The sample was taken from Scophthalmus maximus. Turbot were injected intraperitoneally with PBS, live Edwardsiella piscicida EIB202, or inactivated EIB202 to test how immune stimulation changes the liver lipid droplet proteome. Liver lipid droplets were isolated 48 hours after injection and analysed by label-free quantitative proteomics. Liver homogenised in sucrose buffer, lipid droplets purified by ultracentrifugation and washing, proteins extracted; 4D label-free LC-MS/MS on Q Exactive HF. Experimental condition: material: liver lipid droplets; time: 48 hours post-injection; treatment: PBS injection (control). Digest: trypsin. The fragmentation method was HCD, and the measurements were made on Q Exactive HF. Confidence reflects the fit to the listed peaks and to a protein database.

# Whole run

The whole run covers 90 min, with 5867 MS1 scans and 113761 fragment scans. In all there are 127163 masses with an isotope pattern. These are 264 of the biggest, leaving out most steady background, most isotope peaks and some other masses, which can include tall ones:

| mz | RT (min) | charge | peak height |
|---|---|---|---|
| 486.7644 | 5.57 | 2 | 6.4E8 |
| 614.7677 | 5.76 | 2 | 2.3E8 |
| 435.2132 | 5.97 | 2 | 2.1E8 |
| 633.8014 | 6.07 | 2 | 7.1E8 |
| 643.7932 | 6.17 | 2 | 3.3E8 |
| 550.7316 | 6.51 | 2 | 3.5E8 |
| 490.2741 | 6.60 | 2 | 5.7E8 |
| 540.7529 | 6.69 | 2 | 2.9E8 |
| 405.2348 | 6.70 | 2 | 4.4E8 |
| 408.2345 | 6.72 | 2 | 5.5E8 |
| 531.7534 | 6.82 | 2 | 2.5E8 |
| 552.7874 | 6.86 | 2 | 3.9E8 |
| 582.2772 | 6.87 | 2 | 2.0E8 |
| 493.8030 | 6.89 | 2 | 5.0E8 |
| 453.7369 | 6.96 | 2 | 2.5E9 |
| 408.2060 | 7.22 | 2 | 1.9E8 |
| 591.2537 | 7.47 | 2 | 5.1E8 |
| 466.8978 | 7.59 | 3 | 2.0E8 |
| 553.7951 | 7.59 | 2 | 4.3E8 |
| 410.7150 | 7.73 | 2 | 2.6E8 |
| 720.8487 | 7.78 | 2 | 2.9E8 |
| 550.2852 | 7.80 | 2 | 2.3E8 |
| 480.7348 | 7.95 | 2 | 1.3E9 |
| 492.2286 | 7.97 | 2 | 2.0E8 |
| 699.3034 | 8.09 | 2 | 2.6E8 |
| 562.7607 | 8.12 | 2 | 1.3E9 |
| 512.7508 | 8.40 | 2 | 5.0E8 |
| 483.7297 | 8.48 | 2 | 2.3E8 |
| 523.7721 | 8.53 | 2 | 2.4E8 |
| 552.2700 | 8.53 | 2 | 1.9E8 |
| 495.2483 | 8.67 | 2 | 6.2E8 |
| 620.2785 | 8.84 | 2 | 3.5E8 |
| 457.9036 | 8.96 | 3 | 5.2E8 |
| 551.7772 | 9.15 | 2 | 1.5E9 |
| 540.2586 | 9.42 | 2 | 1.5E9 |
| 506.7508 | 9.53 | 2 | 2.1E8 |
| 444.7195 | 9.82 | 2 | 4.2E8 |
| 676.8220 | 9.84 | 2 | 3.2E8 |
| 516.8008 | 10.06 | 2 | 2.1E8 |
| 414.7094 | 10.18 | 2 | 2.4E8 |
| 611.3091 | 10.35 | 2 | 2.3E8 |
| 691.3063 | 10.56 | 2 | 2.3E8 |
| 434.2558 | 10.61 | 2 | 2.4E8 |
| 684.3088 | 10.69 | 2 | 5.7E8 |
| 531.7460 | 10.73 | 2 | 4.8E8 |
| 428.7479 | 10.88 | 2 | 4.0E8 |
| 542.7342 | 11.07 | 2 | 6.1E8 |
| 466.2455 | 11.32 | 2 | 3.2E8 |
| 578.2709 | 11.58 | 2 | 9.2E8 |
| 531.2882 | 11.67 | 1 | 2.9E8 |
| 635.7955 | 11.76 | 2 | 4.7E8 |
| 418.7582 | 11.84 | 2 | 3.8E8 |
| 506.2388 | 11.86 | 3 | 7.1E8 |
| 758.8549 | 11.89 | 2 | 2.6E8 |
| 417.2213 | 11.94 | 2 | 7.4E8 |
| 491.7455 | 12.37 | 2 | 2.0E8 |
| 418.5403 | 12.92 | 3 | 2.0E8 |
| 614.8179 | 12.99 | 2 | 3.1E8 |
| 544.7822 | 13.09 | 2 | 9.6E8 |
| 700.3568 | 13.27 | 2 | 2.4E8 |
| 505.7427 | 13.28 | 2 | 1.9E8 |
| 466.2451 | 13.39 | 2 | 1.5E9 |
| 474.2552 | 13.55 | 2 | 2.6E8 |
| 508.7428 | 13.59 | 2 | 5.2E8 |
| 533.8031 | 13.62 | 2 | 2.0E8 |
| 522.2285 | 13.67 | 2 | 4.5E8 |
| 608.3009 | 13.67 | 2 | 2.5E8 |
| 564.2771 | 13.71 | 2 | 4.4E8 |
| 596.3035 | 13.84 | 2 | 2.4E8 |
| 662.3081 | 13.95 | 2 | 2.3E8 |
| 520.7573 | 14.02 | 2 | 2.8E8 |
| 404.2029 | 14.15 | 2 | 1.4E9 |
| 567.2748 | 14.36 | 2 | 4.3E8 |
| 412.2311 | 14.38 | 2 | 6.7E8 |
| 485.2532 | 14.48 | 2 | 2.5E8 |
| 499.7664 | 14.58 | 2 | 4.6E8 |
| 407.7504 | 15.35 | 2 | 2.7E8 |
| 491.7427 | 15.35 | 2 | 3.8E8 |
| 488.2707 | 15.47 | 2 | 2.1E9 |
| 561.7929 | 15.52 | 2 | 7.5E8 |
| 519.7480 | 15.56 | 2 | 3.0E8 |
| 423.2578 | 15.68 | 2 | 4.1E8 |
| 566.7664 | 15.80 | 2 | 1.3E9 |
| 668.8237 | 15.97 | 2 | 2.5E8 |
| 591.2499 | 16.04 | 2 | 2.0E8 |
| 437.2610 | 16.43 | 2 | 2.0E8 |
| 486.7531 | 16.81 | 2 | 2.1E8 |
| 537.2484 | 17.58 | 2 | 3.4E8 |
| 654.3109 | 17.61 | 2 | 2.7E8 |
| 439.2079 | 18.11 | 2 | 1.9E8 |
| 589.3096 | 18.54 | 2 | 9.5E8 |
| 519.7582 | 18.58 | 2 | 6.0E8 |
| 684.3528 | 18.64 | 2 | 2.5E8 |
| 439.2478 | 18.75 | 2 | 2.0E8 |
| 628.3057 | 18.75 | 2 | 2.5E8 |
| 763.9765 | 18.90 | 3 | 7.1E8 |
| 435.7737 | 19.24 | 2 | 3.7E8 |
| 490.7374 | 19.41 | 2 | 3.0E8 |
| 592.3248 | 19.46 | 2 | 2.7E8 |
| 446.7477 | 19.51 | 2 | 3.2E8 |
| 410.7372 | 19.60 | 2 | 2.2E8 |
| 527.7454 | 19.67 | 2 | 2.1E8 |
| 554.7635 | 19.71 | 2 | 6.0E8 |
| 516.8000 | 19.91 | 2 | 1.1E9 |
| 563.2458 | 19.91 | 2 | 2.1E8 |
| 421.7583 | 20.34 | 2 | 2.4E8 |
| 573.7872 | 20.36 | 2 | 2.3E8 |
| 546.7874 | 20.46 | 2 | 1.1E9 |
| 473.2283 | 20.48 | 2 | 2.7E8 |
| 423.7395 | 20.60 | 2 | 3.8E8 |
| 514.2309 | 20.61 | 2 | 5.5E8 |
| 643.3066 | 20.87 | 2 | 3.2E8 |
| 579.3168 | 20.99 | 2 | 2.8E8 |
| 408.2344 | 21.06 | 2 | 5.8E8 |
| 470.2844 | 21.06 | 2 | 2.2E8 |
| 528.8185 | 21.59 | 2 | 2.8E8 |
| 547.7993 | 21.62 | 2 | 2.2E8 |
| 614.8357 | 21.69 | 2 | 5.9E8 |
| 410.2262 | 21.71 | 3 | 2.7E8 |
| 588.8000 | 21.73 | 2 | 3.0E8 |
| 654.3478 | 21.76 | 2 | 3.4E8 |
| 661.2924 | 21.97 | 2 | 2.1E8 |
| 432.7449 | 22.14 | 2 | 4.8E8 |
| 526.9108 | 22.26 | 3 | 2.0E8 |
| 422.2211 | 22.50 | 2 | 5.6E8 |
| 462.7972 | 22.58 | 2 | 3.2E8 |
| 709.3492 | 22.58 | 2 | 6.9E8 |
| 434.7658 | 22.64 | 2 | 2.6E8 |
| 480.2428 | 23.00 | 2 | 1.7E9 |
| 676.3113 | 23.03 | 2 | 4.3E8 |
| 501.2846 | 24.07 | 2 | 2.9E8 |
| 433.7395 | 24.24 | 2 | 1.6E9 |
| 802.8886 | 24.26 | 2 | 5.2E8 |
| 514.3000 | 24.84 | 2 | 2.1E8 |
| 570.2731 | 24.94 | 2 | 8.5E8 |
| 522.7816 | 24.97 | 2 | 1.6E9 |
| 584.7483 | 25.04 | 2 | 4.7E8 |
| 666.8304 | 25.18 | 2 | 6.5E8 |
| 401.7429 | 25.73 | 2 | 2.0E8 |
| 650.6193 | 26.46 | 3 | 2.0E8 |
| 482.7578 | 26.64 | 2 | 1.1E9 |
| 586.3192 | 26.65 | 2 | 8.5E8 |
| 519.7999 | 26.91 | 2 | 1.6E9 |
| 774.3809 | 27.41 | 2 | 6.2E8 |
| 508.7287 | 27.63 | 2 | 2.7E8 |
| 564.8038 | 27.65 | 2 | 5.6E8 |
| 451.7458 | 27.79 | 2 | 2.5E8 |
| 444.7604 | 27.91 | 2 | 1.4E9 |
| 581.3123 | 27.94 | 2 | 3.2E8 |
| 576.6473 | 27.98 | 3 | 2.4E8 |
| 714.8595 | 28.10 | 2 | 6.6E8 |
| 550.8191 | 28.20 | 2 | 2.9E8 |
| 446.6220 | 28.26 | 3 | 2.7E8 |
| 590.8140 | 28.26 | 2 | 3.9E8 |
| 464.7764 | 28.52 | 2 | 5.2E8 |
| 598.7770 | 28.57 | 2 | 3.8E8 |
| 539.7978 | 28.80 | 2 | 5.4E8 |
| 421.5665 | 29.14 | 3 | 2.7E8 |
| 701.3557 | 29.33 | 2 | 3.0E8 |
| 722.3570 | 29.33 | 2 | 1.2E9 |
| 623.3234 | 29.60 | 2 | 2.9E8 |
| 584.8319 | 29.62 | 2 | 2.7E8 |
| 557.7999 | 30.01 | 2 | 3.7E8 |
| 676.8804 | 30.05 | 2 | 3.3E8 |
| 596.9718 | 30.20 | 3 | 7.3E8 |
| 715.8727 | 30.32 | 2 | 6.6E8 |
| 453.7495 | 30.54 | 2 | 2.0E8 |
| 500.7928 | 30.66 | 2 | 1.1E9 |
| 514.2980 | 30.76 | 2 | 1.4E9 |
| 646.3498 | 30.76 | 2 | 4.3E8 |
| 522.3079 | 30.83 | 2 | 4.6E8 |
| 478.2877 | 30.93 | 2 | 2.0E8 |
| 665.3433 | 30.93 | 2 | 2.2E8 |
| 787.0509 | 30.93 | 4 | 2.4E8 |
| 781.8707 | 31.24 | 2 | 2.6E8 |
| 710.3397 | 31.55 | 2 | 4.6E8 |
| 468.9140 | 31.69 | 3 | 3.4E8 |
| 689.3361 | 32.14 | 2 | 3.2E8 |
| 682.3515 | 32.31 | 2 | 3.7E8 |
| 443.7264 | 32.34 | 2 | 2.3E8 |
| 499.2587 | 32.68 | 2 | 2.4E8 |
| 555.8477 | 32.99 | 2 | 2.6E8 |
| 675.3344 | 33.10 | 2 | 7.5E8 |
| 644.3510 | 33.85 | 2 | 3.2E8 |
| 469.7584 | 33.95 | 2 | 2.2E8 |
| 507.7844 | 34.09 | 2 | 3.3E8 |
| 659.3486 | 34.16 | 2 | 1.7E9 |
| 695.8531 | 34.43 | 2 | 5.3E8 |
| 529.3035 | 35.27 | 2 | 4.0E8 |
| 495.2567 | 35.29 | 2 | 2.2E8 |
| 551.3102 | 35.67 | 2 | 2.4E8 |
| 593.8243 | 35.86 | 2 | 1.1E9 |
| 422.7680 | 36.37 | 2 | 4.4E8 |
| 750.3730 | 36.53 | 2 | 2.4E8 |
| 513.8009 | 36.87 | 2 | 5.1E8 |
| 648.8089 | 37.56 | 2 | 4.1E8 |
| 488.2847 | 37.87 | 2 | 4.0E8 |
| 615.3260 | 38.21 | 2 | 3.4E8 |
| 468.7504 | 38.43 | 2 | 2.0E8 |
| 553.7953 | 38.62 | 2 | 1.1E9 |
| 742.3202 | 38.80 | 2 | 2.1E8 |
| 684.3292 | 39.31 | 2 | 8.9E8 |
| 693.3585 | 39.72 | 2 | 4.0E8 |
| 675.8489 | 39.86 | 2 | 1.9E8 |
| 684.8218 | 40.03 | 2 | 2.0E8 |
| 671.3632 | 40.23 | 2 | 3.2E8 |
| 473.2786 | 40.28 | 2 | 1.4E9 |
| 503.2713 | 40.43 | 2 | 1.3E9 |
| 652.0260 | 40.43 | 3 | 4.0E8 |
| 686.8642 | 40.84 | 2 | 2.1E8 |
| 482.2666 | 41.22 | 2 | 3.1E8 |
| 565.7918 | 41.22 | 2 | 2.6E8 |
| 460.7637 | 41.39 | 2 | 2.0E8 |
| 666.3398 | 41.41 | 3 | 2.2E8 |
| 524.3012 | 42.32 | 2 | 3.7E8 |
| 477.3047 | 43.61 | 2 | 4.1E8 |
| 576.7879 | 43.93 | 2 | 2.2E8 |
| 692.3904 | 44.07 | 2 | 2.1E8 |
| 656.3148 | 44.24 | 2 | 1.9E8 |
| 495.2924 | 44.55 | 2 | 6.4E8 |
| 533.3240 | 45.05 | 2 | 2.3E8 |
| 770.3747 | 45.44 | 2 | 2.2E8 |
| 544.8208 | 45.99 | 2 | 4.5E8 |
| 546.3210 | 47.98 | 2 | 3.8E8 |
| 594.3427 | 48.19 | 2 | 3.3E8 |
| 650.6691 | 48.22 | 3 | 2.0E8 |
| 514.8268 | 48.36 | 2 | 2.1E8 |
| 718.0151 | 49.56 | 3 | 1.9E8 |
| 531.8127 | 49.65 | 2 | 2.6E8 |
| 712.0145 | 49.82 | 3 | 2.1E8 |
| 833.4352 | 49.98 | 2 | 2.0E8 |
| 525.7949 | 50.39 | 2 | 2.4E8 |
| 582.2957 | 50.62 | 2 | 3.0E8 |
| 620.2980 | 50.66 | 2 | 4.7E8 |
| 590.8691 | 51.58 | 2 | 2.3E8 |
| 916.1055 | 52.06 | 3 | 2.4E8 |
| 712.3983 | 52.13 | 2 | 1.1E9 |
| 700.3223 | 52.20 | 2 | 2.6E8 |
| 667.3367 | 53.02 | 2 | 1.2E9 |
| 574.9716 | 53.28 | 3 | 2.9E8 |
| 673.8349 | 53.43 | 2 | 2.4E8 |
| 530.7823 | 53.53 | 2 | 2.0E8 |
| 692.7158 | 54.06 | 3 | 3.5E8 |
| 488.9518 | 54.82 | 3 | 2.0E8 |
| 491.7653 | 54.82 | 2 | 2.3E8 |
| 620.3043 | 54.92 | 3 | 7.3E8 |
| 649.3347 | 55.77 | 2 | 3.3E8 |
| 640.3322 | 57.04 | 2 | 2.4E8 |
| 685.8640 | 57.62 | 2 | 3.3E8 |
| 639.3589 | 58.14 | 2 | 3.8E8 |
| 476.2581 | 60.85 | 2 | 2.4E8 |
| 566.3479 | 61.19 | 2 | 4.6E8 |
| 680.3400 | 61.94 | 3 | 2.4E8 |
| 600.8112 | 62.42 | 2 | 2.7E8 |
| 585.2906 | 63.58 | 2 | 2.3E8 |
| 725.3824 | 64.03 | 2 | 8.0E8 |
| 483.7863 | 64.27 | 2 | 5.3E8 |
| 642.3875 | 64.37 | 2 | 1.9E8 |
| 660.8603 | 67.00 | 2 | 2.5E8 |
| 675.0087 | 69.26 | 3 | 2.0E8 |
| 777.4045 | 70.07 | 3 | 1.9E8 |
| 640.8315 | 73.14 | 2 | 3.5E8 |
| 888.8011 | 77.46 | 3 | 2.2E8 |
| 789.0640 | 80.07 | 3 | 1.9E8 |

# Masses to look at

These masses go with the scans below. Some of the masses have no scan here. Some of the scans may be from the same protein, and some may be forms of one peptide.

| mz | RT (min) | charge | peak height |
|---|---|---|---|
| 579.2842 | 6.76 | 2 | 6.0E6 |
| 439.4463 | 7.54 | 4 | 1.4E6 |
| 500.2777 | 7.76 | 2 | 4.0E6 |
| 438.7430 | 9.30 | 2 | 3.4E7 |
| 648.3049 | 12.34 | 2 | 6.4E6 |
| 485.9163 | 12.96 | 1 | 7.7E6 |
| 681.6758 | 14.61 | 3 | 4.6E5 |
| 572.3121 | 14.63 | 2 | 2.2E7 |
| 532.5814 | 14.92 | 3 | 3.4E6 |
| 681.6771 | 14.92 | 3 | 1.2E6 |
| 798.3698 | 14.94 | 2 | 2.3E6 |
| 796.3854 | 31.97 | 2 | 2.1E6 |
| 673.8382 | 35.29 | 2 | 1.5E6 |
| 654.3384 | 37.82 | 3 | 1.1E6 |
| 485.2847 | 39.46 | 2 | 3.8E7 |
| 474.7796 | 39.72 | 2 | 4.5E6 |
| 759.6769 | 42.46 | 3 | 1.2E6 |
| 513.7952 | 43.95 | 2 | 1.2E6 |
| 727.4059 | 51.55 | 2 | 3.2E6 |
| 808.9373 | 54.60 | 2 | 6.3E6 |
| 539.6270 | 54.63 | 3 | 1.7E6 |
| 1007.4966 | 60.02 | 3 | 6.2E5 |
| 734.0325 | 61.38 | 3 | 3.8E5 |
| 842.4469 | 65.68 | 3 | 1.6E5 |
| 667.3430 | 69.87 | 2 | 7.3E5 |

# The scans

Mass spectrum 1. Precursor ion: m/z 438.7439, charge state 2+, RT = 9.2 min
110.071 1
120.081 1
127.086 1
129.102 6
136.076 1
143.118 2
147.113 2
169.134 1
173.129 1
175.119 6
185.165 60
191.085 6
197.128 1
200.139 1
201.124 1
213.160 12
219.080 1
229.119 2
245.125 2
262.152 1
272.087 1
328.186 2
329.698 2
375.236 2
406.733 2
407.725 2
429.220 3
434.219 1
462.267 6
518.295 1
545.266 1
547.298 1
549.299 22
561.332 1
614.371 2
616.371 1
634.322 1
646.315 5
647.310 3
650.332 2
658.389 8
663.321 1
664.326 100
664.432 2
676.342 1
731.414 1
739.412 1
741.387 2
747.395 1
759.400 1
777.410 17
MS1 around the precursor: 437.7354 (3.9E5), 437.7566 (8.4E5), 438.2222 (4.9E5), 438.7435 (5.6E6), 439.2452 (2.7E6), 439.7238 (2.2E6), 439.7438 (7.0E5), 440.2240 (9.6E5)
Proposed peptides:
#1 VIDSSLSR, probability 0.65
#2 VLDSSISR, probability 0.30
Leucine and isoleucine cannot be told apart here.
Interpreted peaks for the leading candidate: 173.129 -> internal SL-CO | 175.119 -> y1 | 185.165 -> a2 | 201.124 -> internal SL | 213.160 -> b2 | 229.119 -> internal ID | 245.125 -> y2-NH3 | 262.152 -> y2 | 328.186 -> b3 | 375.236 -> y3 | 462.267 -> y4 | 549.299 -> y5 | 646.315 -> y6-H2O | 664.326 -> y6 | 759.400 -> y7-H2O | 777.410 -> y7

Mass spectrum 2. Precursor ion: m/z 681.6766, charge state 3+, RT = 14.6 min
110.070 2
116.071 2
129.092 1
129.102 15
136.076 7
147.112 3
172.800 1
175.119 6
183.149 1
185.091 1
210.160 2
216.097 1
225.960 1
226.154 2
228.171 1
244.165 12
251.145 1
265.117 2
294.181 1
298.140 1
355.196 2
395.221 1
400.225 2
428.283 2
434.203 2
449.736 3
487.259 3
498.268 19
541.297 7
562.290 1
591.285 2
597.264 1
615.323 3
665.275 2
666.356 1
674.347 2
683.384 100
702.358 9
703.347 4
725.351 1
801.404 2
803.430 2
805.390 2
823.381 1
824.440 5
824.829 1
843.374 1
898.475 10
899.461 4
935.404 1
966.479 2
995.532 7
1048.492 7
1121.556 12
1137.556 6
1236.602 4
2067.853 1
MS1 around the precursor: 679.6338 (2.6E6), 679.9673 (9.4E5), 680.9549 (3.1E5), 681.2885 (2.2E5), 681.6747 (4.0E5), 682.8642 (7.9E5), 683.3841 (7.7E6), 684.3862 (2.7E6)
Proposed peptides:
#1 IKN[+0.9840]GVEYQDPPVSQSPQR, probability 0.85
#2 IKNGVEYQ[+0.9840]DPPVSQSPQR, probability 0.05
Interpreted peaks for the leading candidate: 136.076 -> Y immonium | 175.119 -> y1 | 294.181 -> internal PPV | 400.225 -> y3 | 449.736 -> y8++ | 487.259 -> y4 | 498.268 -> y9++ | 615.323 -> y5 | 702.358 -> y6 | 898.475 -> y8 | 995.532 -> y9 | 1048.492 -> b9

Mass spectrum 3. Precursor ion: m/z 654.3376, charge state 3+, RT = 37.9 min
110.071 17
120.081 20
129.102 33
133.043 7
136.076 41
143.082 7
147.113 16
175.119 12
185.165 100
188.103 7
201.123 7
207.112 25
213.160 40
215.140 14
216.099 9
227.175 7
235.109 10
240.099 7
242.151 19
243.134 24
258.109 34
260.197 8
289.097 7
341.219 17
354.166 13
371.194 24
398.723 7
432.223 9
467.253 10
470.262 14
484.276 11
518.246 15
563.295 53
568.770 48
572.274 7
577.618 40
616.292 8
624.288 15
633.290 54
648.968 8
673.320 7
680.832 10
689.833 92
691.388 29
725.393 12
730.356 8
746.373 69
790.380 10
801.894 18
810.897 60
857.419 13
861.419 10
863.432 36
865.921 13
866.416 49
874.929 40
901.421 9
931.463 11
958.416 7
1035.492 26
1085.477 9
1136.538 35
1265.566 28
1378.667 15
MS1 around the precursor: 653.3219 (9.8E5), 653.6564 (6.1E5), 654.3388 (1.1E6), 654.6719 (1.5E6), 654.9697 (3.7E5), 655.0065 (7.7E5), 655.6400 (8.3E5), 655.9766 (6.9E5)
Proposed peptides:
#1 VLQEILETGDGDKPSGFR, probability 0.99
Interpreted peaks: 120.081 -> F immonium | 175.119 -> y1 | 185.165 -> a2 | 213.160 -> b2 | 215.140 -> internal EI-CO | 227.175 -> internal IL | 240.099 -> internal QE-H2O | 242.151 -> internal LQ | 243.134 -> internal EI | 258.109 -> internal QE | 341.219 -> b3 | 371.194 -> internal LQE | 432.223 -> y8++ | 470.262 -> b4 | 484.276 -> internal LQEI | 518.246 -> y10++ | 563.295 -> y5 | 568.770 -> y11++ | 624.288 -> y12-H2O++ | 633.290 -> y12++ | 680.832 -> y13-H2O++ | 689.833 -> y13++ | 691.388 -> y6 | 746.373 -> y14++ | 801.894 -> y15-H2O++ | 810.897 -> y15++ | 863.432 -> y8 | 865.921 -> y16-H2O++ | 866.416 -> y16-NH3++ | 874.929 -> y16++ | 931.463 -> y17++ | 1035.492 -> y10 | 1136.538 -> y11 | 1265.566 -> y12 | 1378.667 -> y13

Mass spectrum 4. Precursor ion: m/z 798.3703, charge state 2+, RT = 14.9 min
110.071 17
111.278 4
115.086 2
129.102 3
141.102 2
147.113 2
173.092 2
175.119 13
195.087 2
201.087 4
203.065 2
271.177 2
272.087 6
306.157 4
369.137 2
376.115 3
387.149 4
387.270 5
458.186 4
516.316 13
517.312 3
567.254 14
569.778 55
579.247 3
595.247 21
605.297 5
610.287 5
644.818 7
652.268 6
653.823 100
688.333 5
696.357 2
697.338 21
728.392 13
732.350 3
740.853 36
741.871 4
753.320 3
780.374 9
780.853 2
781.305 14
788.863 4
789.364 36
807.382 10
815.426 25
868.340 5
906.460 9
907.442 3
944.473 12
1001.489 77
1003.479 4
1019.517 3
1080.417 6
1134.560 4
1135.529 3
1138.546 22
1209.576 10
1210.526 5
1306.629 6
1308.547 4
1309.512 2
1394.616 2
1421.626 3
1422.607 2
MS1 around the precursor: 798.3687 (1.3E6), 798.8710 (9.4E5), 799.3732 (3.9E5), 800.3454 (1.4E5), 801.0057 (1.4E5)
Proposed peptides:
#1 DSSPAHGESPDEVLR, probability 0.99
Interpreted peaks: 110.071 -> H immonium | 175.119 -> y1 | 195.087 -> internal HG | 203.065 -> b2 | 271.177 -> y2-NH3 | 272.087 -> b3-H2O | 306.157 -> internal PAH | 369.137 -> b4-H2O | 387.149 -> b4 | 387.270 -> y3 | 458.186 -> b5 | 516.316 -> y4 | 567.254 -> a6 | 569.778 -> y10++ | 579.247 -> internal PAHGES | 595.247 -> b6 | 605.297 -> y11++ | 644.818 -> y12-H2O++ | 652.268 -> b7 | 653.823 -> y12++ | 688.333 -> y13-H2O++ | 697.338 -> y13++ | 728.392 -> y6 | 732.350 -> y14-NH3++ | 740.853 -> y14++ | 753.320 -> a8 | 781.305 -> b8 | 789.364 -> parent-H2O++ | 815.426 -> y7 | 868.340 -> b9 | 944.473 -> y8 | 1001.489 -> y9 | 1080.417 -> b11 | 1138.546 -> y10 | 1209.576 -> y11 | 1306.629 -> y12 | 1308.547 -> b13 | 1421.626 -> b14

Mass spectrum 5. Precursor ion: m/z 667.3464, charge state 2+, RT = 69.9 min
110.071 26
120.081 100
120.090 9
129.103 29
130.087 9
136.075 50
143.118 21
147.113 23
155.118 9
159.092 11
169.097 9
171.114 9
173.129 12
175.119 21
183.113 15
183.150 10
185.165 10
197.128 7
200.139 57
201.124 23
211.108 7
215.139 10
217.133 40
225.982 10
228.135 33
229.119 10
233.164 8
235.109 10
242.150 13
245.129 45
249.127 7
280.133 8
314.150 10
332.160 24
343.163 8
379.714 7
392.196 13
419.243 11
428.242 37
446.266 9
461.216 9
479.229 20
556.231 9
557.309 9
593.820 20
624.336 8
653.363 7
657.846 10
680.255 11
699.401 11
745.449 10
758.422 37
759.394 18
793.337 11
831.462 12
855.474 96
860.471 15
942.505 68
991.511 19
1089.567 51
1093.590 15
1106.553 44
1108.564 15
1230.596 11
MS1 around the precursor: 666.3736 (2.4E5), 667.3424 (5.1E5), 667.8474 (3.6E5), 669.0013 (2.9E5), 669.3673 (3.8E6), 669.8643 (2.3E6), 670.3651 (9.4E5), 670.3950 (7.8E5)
Proposed peptides:
#1 FPFSPPLEPFR, probability 0.90
Interpreted peaks: 120.081 -> F immonium | 175.119 -> y1 | 217.133 -> a2 | 235.109 -> internal FS | 245.129 -> b2 | 314.150 -> internal PFS-H2O | 332.160 -> internal PFS | 379.714 -> y6++ | 392.196 -> b3 | 419.243 -> y3 | 428.242 -> y7++ | 461.216 -> b4-H2O | 479.229 -> b4 | 593.820 -> y10++ | 758.422 -> y6 | 855.474 -> y7 | 942.505 -> y8 | 1089.567 -> y9

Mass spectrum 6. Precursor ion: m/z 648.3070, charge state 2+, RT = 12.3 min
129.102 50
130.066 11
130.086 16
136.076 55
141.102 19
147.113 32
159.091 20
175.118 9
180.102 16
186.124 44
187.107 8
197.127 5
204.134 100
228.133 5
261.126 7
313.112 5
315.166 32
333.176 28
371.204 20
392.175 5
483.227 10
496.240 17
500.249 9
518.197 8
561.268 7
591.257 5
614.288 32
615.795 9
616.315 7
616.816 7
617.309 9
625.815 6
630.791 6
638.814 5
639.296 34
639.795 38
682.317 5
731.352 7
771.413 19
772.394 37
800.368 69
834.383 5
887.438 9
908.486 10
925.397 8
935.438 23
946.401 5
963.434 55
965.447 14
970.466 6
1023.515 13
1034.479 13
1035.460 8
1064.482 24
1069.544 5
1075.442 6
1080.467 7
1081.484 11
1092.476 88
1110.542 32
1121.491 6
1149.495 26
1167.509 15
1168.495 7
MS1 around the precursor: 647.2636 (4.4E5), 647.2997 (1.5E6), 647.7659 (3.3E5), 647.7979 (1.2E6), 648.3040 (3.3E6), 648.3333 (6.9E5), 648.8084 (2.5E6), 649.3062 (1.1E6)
Proposed peptides:
#1 RVDENWYEGK, probability 0.99
Interpreted peaks: 129.102 -> y1-H2O | 130.086 -> y1-NH3 | 136.076 -> Y immonium | 147.113 -> y1 | 159.091 -> W immonium | 186.124 -> y2-H2O | 187.107 -> y2-NH3 | 204.134 -> y2 | 315.166 -> y3-H2O | 333.176 -> y3 | 371.204 -> b3 | 392.175 -> b6-NH3++ | 496.240 -> y4 | 500.249 -> b4 | 614.288 -> b5 | 639.296 -> parent-H2O++ | 639.795 -> parent-NH3++ | 682.317 -> y5 | 800.368 -> b6 | 925.397 -> y7 | 935.438 -> a7 | 946.401 -> b7-NH3 | 963.434 -> b7 | 1064.482 -> a8 | 1075.442 -> b8-NH3 | 1092.476 -> b8 | 1121.491 -> y9-H2O | 1149.495 -> b9

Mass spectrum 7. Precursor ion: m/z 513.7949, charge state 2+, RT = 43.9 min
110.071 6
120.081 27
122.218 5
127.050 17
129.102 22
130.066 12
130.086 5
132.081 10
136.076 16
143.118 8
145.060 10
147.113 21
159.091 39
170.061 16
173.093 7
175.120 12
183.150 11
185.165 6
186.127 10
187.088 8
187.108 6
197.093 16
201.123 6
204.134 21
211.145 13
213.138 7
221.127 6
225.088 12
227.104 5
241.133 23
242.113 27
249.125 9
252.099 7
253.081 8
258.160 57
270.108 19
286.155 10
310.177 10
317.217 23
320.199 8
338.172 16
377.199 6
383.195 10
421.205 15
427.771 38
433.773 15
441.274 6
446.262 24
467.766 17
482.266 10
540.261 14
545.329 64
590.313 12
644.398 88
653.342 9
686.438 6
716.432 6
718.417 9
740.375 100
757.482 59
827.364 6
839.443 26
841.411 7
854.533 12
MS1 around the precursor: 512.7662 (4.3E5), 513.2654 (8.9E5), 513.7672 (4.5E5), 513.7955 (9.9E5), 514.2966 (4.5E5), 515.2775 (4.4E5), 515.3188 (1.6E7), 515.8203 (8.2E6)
Proposed peptides:
#1 [+57.0215]-DPLVVELGK, probability 0.65
#2 D[+57.0215]PLVVELGK, probability 0.25
These differ only in where the modification sits.
Interpreted peaks for the leading candidate: 129.102 -> y1-H2O | 130.086 -> y1-NH3 | 145.060 -> a1 | 147.113 -> y1 | 187.108 -> y2-NH3 | 204.134 -> y2 | 242.113 -> a2 | 252.099 -> b2-H2O | 270.108 -> b2 | 317.217 -> y3 | 383.195 -> b3 | 427.771 -> y8++ | 441.274 -> internal LVVE | 446.262 -> y4 | 482.266 -> b4 | 545.329 -> y5 | 644.398 -> y6 | 757.482 -> y7 | 854.533 -> y8

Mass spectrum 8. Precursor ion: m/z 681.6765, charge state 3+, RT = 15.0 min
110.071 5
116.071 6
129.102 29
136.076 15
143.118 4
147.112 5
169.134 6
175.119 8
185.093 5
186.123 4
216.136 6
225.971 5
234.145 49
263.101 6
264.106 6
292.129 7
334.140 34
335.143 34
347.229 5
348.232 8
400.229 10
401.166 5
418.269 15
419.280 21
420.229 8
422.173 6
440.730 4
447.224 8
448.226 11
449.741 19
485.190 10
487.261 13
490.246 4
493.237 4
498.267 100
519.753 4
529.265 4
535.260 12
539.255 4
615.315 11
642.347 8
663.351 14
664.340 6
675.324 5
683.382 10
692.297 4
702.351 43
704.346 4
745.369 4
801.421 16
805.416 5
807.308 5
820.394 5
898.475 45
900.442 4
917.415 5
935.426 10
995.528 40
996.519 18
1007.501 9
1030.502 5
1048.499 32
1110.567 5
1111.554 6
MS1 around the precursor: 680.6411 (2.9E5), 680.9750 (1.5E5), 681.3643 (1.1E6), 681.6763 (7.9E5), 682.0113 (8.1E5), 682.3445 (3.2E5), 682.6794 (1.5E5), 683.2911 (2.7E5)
The same precursor as scan 2 and at about the same time. Recurring here: scan 2's y3, y4, y5, y6, y8, y8++, y9 and y9++.
Proposed peptides:
#1 IKN[+0.9840]GVEYQDPPVSQSPQR, probability 0.90
Interpreted peaks: 136.076 -> Y immonium | 175.119 -> y1 | 185.093 -> internal SP | 292.129 -> internal YQ | 400.229 -> y3 | 401.166 -> internal N[+0.9840]GVE | 440.730 -> y8-H2O++ | 449.741 -> y8++ | 487.261 -> y4 | 498.267 -> y9++ | 615.315 -> y5 | 642.347 -> b6 | 702.351 -> y6 | 801.421 -> y7 | 805.416 -> b7 | 898.475 -> y8 | 995.528 -> y9 | 1048.499 -> b9 | 1110.567 -> y10

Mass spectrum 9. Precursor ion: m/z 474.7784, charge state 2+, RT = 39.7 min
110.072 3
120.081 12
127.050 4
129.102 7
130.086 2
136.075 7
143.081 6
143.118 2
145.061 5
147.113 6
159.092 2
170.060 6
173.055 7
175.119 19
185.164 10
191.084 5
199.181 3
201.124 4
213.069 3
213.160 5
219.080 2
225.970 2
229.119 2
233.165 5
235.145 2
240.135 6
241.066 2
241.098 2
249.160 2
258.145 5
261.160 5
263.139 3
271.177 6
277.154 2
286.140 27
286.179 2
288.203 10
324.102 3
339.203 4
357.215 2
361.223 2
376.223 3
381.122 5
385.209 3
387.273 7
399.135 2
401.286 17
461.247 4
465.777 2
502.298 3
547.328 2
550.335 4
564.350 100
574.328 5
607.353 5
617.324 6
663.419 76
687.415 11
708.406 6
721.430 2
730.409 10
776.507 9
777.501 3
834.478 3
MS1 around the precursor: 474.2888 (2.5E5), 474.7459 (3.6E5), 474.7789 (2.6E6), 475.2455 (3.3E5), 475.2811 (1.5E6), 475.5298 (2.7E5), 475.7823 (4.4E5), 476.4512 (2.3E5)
Proposed peptides:
#1 GDIVYIIR, probability 0.99
Interpreted peaks: 136.075 -> Y immonium | 145.061 -> a2 | 173.055 -> b2 | 175.119 -> y1 | 185.164 -> internal IV-CO | 201.124 -> internal DI-CO | 213.160 -> internal IV | 229.119 -> internal DI | 235.145 -> internal VY-CO | 249.160 -> internal YI-CO | 258.145 -> a3 | 263.139 -> internal VY | 271.177 -> y2-NH3 | 277.154 -> internal YI | 286.140 -> b3 | 288.203 -> y2 | 357.215 -> a4 | 376.223 -> internal IVY | 385.209 -> b4 | 401.286 -> y3 | 465.777 -> parent-H2O++ | 547.328 -> y4-NH3 | 564.350 -> y4 | 663.419 -> y5 | 776.507 -> y6

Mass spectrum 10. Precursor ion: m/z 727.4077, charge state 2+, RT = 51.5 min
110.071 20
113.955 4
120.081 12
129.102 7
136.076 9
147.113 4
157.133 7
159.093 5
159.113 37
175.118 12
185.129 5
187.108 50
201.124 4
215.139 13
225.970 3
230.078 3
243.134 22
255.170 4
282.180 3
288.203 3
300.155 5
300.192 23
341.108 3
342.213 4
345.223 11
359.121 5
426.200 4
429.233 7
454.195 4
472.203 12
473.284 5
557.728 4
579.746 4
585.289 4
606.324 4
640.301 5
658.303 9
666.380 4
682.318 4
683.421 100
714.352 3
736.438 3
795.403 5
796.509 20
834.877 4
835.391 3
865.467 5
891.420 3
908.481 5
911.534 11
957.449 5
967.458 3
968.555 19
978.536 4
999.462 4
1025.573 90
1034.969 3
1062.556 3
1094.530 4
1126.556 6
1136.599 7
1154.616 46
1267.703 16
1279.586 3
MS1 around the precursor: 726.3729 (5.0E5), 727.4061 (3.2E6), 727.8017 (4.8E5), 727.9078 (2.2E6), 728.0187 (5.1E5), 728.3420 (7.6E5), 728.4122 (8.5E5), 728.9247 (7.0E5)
Proposed peptides:
#1 SVLEGGDIPLQGLR, probability 0.99
Interpreted peaks: 159.113 -> a2 | 175.118 -> y1 | 187.108 -> b2 | 215.139 -> internal LE-CO | 230.078 -> internal GGD | 243.134 -> internal LE | 282.180 -> b3-H2O | 288.203 -> y2 | 300.155 -> internal LEG | 300.192 -> b3 | 345.223 -> y3 | 359.121 -> internal EGGD | 429.233 -> b4 | 473.284 -> y4 | 640.301 -> b7-H2O | 658.303 -> b7 | 683.421 -> y6 | 796.509 -> y7 | 911.534 -> y8 | 968.555 -> y9 | 1025.573 -> y10 | 1136.599 -> y11-H2O | 1154.616 -> y11 | 1267.703 -> y12

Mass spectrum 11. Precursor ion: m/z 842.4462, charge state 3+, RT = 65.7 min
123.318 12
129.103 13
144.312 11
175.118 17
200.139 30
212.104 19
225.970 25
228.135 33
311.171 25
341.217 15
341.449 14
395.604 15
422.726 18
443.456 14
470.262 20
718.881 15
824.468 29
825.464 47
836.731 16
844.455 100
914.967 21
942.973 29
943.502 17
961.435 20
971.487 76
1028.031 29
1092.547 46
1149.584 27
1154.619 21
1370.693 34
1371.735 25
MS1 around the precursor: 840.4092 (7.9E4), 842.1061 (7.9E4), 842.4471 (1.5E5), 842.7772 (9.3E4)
Proposed peptides: unassigned

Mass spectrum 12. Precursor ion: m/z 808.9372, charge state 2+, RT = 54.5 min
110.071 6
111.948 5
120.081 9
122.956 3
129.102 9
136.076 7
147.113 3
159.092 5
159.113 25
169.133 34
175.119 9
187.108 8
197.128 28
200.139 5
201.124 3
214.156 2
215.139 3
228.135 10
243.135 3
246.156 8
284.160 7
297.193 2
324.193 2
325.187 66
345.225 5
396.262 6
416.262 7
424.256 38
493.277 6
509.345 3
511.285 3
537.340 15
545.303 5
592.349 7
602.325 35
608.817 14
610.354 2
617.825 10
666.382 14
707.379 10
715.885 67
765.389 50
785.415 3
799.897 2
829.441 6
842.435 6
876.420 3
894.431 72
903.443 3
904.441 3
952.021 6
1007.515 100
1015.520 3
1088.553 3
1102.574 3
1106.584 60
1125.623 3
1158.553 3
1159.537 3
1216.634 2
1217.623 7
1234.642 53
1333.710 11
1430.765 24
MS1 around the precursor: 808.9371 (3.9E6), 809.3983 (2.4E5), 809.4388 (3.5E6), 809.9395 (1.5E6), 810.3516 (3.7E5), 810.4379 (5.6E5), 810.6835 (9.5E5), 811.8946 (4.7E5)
Proposed peptides:
#1 SVPVQVLEYGEAVAR, probability 0.99
Interpreted peaks: 136.076 -> Y immonium | 159.113 -> a2 | 169.133 -> internal VP-CO | 175.119 -> y1 | 187.108 -> b2 | 197.128 -> internal VP | 200.139 -> internal VQ-CO | 215.139 -> internal LE-CO | 228.135 -> internal VQ | 243.135 -> internal LE | 246.156 -> y2 | 284.160 -> b3 | 325.187 -> internal PVQ | 345.225 -> y3 | 416.262 -> y4 | 424.256 -> internal VPVQ | 493.277 -> b5-H2O | 511.285 -> b5 | 537.340 -> internal PVQVL | 545.303 -> y5 | 592.349 -> b6-H2O | 602.325 -> y6 | 608.817 -> y11-H2O++ | 610.354 -> b6 | 617.825 -> y11++ | 666.382 -> internal PVQVLE | 707.379 -> y13-NH3++ | 715.885 -> y13++ | 765.389 -> y7 | 876.420 -> y8-H2O | 894.431 -> y8 | 1007.515 -> y9 | 1106.584 -> y10 | 1216.634 -> y11-H2O | 1217.623 -> y11-NH3 | 1234.642 -> y11 | 1333.710 -> y12 | 1430.765 -> y13

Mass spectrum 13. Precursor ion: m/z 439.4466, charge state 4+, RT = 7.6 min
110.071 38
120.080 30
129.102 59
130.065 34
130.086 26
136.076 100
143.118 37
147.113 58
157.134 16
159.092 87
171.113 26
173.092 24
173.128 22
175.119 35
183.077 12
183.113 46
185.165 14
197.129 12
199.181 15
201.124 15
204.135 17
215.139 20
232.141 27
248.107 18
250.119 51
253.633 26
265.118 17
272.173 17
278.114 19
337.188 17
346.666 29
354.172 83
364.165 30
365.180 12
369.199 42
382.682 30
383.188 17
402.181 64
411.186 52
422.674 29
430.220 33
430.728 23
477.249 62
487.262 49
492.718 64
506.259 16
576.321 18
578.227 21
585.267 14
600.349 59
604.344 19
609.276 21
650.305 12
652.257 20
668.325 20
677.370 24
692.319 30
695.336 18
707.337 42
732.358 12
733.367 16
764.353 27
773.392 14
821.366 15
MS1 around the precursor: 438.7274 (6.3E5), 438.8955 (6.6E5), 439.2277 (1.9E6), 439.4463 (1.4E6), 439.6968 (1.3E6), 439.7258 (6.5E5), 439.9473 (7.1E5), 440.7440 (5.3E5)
Proposed peptides:
#1 QVDQNWYEGEHHGR, probability 0.99
Interpreted peaks: 110.071 -> H immonium | 136.076 -> Y immonium | 159.092 -> W immonium | 175.119 -> y1 | 232.141 -> y2 | 253.633 -> y4++ | 346.666 -> y6++ | 369.199 -> y3 | 402.181 -> y7-H2O++ | 411.186 -> y7++ | 492.718 -> y8++ | 506.259 -> y4 | 585.267 -> b5 | 692.319 -> y6 | 821.366 -> y7

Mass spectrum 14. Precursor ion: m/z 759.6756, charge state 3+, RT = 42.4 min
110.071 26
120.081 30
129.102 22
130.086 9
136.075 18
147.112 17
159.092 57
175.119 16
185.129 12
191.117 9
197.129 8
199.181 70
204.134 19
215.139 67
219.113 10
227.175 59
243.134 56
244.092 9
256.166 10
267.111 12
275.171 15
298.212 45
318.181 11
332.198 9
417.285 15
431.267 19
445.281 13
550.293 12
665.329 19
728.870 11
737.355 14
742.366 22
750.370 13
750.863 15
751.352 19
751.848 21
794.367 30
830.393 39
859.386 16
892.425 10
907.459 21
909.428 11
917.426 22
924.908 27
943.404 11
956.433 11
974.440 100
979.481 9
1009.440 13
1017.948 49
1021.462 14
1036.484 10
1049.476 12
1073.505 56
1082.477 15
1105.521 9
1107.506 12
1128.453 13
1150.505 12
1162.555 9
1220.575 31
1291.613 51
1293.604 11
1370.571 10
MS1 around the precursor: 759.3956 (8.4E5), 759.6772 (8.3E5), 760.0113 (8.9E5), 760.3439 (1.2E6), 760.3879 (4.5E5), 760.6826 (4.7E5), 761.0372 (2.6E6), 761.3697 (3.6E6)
Proposed peptides: no confident match
Several fragments fit a peptide of similar m/z: IIAFVGSPVEDNEK/2 at m/z 759.40, with 147.112 -> y1 | 227.175 -> b2 | 298.212 -> b3 | 445.281 -> b4 | 830.393 -> y7 | 917.426 -> y8 | 974.440 -> y9 | 1073.505 -> y10 | 1220.575 -> y11 | 1291.613 -> y12

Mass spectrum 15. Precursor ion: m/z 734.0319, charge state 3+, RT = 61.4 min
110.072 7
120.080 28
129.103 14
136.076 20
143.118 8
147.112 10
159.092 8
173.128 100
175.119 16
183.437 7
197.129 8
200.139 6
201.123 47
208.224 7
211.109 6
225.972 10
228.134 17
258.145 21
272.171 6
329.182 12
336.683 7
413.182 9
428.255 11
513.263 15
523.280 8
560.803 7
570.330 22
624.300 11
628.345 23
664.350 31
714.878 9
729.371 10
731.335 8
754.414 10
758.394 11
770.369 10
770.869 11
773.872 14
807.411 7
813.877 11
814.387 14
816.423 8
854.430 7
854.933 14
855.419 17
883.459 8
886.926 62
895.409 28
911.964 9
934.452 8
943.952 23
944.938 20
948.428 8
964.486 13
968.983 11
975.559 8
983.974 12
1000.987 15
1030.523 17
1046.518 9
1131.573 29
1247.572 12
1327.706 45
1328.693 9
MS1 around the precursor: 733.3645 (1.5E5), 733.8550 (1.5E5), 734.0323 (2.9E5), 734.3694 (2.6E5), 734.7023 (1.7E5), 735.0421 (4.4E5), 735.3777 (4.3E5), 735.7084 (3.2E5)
Proposed peptides:
#1 SIINPEWLHM[+15.9949]FSTPEVQR, probability 0.90
Interpreted peaks: 110.072 -> H immonium | 120.080 -> F immonium | 159.092 -> W immonium | 173.128 -> a2 | 175.119 -> y1 | 201.123 -> b2 | 413.182 -> internal PEW | 428.255 -> b4 | 624.300 -> y10++ | 628.345 -> y5 | 773.872 -> y12++ | 816.423 -> y7 | 854.933 -> y14-CH4SO++ | 886.926 -> y14++ | 943.952 -> y15++ | 1247.572 -> y10

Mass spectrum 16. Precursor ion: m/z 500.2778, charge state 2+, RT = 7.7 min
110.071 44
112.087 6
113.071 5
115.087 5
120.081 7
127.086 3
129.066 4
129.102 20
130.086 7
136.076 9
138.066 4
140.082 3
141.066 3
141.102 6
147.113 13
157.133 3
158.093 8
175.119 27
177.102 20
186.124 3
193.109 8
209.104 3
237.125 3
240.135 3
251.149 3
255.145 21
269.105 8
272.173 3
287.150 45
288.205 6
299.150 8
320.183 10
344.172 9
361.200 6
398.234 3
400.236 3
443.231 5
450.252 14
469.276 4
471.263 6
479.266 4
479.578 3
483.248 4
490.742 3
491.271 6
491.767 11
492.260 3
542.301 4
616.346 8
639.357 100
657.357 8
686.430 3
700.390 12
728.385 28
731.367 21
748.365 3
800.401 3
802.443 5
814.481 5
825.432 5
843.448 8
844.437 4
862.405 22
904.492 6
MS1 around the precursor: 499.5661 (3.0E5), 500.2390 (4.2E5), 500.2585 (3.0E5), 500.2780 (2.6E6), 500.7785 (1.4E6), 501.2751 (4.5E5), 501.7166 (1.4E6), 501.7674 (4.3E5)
Proposed peptides:
#1 [+57.0215]-FRPAAGAPR, probability 0.80
#2 something else, probability 0.20
Interpreted peaks: 112.087 -> R-NH3 immonium | 120.081 -> F immonium | 129.066 -> internal AG | 158.093 -> y1-NH3 | 175.119 -> y1 | 177.102 -> a1 | 240.135 -> internal PAA | 255.145 -> y2-NH3 | 272.173 -> y2 | 320.183 -> y7++ | 344.172 -> b2-NH3 | 361.200 -> b2 | 398.234 -> y8++ | 400.236 -> y4 | 471.263 -> y5 | 491.271 -> parent-H2O++ | 491.767 -> parent-NH3++ | 542.301 -> y6 | 639.357 -> y7 | 657.357 -> b6 | 700.390 -> a7 | 728.385 -> b7 | 825.432 -> b8

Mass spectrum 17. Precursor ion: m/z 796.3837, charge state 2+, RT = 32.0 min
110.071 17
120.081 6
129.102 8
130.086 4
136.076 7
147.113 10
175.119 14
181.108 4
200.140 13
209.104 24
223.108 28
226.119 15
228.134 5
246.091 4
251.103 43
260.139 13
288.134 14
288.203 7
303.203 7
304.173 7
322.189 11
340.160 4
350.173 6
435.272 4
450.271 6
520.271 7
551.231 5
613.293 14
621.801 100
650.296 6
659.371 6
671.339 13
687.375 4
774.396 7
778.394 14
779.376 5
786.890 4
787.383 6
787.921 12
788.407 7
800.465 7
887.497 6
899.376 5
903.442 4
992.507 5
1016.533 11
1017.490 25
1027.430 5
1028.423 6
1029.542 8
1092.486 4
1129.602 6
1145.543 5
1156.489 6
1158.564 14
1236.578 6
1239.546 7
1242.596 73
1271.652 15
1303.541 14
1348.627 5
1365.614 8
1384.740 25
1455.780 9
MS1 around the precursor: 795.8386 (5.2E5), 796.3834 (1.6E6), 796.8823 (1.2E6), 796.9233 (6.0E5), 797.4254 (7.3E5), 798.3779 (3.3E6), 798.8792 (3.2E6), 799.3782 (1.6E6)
Proposed peptides:
#1 SYVPQNEDELELR, probability 0.99
Interpreted peaks: 136.076 -> Y immonium | 175.119 -> y1 | 223.108 -> a2 | 226.119 -> internal PQ | 251.103 -> b2 | 288.203 -> y2 | 340.160 -> internal PQN | 350.173 -> b3 | 613.293 -> y10-NH3++ | 621.801 -> y10++ | 659.371 -> y5 | 671.339 -> y11++ | 774.396 -> y6 | 787.383 -> parent-H2O++ | 903.442 -> y7 | 1017.490 -> y8 | 1145.543 -> y9 | 1242.596 -> y10

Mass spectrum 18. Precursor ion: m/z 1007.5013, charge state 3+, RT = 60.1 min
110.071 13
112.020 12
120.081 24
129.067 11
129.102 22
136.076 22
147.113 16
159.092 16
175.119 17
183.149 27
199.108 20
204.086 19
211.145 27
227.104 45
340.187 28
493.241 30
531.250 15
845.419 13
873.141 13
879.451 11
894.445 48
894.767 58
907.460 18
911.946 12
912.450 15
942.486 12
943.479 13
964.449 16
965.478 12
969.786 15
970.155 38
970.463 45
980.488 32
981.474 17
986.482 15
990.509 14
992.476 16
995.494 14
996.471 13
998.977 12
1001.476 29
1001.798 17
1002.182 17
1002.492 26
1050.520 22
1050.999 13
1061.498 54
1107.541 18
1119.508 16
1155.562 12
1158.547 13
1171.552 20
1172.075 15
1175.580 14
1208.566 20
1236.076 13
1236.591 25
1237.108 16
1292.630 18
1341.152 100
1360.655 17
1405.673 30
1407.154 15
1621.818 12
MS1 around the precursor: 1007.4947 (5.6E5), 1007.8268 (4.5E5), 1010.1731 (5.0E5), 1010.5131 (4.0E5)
Proposed peptides:
#1 IPEPIEENPYRPTYIFPENIDSQMK, probability 0.90
Interpreted peaks: 120.081 -> F immonium | 129.102 -> y1-H2O | 136.076 -> Y immonium | 147.113 -> y1 | 183.149 -> a2 | 199.108 -> internal PT | 211.145 -> b2 | 227.104 -> internal PE | 340.187 -> b3 | 493.241 -> y4 | 531.250 -> y9++ | 964.449 -> y8 | 980.488 -> b16++ | 992.476 -> y16-H2O++ | 1001.476 -> y16++ | 1002.492 -> b9-NH3 | 1061.498 -> y9 | 1171.552 -> y19++ | 1208.566 -> y10 | 1236.076 -> y20++ | 1292.630 -> y21++ | 1341.152 -> y22++ | 1405.673 -> y23++

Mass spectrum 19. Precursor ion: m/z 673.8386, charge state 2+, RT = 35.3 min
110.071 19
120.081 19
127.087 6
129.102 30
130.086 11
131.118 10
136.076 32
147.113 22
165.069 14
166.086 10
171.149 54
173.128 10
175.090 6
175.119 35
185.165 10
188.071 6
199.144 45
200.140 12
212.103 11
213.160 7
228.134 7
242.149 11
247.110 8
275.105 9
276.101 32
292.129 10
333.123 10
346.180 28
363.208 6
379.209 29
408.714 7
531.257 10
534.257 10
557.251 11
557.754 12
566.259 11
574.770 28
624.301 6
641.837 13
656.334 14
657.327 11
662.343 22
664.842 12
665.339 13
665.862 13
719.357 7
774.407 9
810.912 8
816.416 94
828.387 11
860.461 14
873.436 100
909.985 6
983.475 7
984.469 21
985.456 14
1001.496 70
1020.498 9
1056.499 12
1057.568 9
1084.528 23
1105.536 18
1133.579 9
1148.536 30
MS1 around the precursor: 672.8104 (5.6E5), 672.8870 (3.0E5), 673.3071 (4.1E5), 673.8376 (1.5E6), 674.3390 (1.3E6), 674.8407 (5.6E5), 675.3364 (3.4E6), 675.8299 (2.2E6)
Proposed peptides:
#1 VVM[+15.9949]QGPGPWGFR, probability 0.99
Interpreted peaks: 120.081 -> F immonium | 171.149 -> a2 | 175.119 -> y1 | 199.144 -> b2 | 212.103 -> internal GPG | 247.110 -> internal VM[+15.9949] | 276.101 -> internal M[+15.9949]Q | 333.123 -> internal M[+15.9949]QG | 346.180 -> b3 | 379.209 -> y3 | 408.714 -> y7++ | 531.257 -> b5 | 566.259 -> y10-NH3++ | 574.770 -> y10++ | 624.301 -> y11++ | 641.837 -> parent-CH4SO++ | 662.343 -> y5 | 719.357 -> y6 | 816.416 -> y7 | 873.436 -> y8 | 984.469 -> y9-NH3 | 1001.496 -> y9 | 1084.528 -> y10-CH4SO | 1148.536 -> y10

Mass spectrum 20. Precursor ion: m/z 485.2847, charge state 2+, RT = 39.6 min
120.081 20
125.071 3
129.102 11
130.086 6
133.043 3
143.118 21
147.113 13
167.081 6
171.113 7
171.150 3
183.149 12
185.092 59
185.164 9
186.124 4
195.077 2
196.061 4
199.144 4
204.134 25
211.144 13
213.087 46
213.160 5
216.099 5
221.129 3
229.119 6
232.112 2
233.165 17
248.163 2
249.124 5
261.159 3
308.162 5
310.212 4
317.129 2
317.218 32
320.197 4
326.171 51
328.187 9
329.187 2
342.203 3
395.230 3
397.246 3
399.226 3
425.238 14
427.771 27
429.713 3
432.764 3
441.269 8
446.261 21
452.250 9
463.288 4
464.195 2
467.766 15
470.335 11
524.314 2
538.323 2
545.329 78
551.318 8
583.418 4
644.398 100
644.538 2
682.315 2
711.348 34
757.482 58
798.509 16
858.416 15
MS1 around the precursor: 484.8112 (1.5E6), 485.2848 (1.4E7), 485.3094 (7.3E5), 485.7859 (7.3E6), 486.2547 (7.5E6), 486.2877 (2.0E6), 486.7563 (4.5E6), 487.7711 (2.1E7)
Proposed peptides:
#1 DPLVVELGK, probability 0.99
Interpreted peaks: 129.102 -> y1-H2O | 130.086 -> y1-NH3 | 143.118 -> internal LG-CO | 147.113 -> y1 | 171.113 -> internal LG | 171.150 -> internal VV-CO | 183.149 -> internal PL-CO | 185.092 -> a2 | 185.164 -> internal LV-CO | 186.124 -> y2-H2O | 195.077 -> b2-H2O | 199.144 -> internal VV | 204.134 -> y2 | 211.144 -> internal PL | 213.087 -> b2 | 213.160 -> internal LV | 229.119 -> internal VE | 308.162 -> b3-H2O | 310.212 -> internal PLV | 317.218 -> y3 | 326.171 -> b3 | 328.187 -> internal VVE | 342.203 -> internal VEL | 397.246 -> a4 | 399.226 -> internal VELG | 425.238 -> b4 | 427.771 -> y8++ | 441.269 -> internal LVVE | 446.261 -> y4 | 538.323 -> internal PLVVE | 545.329 -> y5 | 644.398 -> y6 | 757.482 -> y7

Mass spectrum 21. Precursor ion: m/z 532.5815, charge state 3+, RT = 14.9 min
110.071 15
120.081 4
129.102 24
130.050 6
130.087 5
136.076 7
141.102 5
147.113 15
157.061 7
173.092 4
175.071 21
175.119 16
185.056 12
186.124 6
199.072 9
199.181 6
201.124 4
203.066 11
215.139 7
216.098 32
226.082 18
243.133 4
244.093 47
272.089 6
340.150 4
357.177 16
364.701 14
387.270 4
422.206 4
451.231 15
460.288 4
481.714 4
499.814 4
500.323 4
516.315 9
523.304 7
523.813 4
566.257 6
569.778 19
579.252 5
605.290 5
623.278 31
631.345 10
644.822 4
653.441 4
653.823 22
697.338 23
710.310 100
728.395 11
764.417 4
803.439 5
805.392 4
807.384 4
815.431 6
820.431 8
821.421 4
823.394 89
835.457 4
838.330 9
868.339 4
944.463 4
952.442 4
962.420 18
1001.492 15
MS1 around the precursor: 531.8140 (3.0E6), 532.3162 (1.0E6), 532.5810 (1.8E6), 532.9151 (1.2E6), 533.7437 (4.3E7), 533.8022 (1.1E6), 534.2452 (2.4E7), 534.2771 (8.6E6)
The same neutral mass as scan 4, in a different charge state and at about the same time. The peaks in common include that scan's y6, y7, y8, y9, y10++, y11++, y12++ and y13++.
Proposed peptides:
#1 DSSPAHGESPDEVLR, probability 0.99
Interpreted peaks: 110.071 -> H immonium | 175.071 -> a2 | 175.119 -> y1 | 185.056 -> b2-H2O | 203.066 -> b2 | 272.089 -> b3-H2O | 364.701 -> y6++ | 387.270 -> y3 | 516.315 -> y4 | 569.778 -> y10++ | 579.252 -> internal PAHGES | 605.290 -> y11++ | 631.345 -> y5 | 644.822 -> y12-H2O++ | 653.823 -> y12++ | 697.338 -> y13++ | 728.395 -> y6 | 815.431 -> y7 | 868.339 -> b9 | 944.463 -> y8 | 1001.492 -> y9

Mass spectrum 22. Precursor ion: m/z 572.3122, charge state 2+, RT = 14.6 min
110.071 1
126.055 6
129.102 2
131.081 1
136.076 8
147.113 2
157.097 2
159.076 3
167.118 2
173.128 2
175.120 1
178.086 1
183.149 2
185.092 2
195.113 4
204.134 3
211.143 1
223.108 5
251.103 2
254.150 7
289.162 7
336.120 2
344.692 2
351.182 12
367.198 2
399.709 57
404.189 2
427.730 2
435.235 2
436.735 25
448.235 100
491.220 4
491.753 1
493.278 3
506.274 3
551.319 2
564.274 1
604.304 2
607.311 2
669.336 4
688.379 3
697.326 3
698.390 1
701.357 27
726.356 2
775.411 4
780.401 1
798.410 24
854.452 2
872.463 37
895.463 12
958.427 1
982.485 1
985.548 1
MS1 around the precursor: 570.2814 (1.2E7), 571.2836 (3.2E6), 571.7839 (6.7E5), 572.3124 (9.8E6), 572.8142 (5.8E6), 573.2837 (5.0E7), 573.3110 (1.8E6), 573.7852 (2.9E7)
Proposed peptides:
#1 ASIPSHLAYGK, probability 0.99
Interpreted peaks: 110.071 -> H immonium | 129.102 -> y1-H2O | 131.081 -> a2 | 136.076 -> Y immonium | 147.113 -> y1 | 159.076 -> b2 | 204.134 -> y2 | 254.150 -> b3-H2O | 344.692 -> y6++ | 367.198 -> y3 | 427.730 -> y8-H2O++ | 435.235 -> internal IPSH | 436.735 -> y8++ | 493.278 -> y9++ | 506.274 -> internal PSHLA | 551.319 -> y5 | 669.336 -> internal PSHLAY | 688.379 -> y6 | 775.411 -> y7 | 854.452 -> y8-H2O | 872.463 -> y8 | 985.548 -> y9

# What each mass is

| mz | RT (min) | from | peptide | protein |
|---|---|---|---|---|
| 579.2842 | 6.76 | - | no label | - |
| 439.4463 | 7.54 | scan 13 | QVDQNWYEGEHHGR | Phosphoinositide 3-kinase adapter protein 1 (A0A6A4S809) |
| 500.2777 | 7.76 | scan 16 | [+57.0215]-FRPAAGAPR (uncertain) | peptidylprolyl isomerase (A0A2U9BG41), if the peptide is right |
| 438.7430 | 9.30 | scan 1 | VIDSSLSR (I or L uncertain) | peptidylprolyl isomerase (A0A2U9BG41) |
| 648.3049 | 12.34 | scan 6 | RVDENWYEGK | Phosphoinositide 3-kinase adapter protein 1 (A0A6A4S809) |
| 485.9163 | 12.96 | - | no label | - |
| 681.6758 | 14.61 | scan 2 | IKN[+0.9840]GVEYQDPPVSQSPQR | Phosphoinositide 3-kinase adapter protein 1 (A0A6A4S809) |
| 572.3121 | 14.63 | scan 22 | ASIPSHLAYGK | peptidylprolyl isomerase (A0A2U9BG41) |
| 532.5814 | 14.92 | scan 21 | DSSPAHGESPDEVLR | Phosphoinositide 3-kinase adapter protein 1 (A0A6A4S809) |
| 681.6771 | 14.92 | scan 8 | IKN[+0.9840]GVEYQDPPVSQSPQR | Phosphoinositide 3-kinase adapter protein 1 (A0A6A4S809) |
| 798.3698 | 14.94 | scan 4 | DSSPAHGESPDEVLR | Phosphoinositide 3-kinase adapter protein 1 (A0A6A4S809) |
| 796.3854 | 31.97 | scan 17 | SYVPQNEDELELR | Phosphoinositide 3-kinase adapter protein 1 (A0A6A4S809) |
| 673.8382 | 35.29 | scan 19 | VVM[+15.9949]QGPGPWGFR | Phosphoinositide 3-kinase adapter protein 1 (A0A6A4S809) |
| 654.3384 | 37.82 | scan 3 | VLQEILETGDGDKPSGFR | Phosphoinositide 3-kinase adapter protein 1 (A0A6A4S809) |
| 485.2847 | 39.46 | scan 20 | DPLVVELGK | peptidylprolyl isomerase (A0A2U9BG41) |
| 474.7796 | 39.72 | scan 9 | GDIVYIIR | Phosphoinositide 3-kinase adapter protein 1 (A0A6A4S809) |
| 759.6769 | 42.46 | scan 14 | no label | - |
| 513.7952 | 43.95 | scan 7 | [+57.0215]-DPLVVELGK (site uncertain) | peptidylprolyl isomerase (A0A2U9BG41) |
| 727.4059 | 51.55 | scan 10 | SVLEGGDIPLQGLR | Phosphoinositide 3-kinase adapter protein 1 (A0A6A4S809) |
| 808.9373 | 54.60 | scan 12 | SVPVQVLEYGEAVAR | Phosphoinositide 3-kinase adapter protein 1 (A0A6A4S809) |
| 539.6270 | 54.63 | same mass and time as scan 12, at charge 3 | SVPVQVLEYGEAVAR | Phosphoinositide 3-kinase adapter protein 1 (A0A6A4S809) |
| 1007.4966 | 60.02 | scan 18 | IPEPIEENPYRPTYIFPENIDSQMK | Phosphoinositide 3-kinase adapter protein 1 (A0A6A4S809) |
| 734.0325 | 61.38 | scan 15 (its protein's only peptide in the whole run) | SIINPEWLHM[+15.9949]FSTPEVQR | UBE3B (rests on one peptide) |
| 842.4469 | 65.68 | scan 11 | no label | - |
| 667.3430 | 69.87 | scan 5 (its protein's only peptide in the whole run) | FPFSPPLEPFR | AP5M1 (rests on one peptide) |

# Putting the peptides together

- Scans 1, 7, 20 and 22: 3 peptides of peptidylprolyl isomerase (SMAX5B_014209, A0A2U9BG41). These scans cover residues 115-131 and 153-163 of its 327 residues. Scan 16 may belong here too.
- Scans 2, 3, 4, 6, 8, 9, 10, 12, 13, 17, 18, 19 and 21: 11 peptides of Phosphoinositide 3-kinase adapter protein 1 (F2P81_019972, A0A6A4S809). These scans cover residues 986-1010, 1163-1176, 1676-1690, 1777-1798, 1821-1835, 1859-1868, 1891-1908, 1984-1996, 2024-2035 and 2212-2229 of its 2320 residues.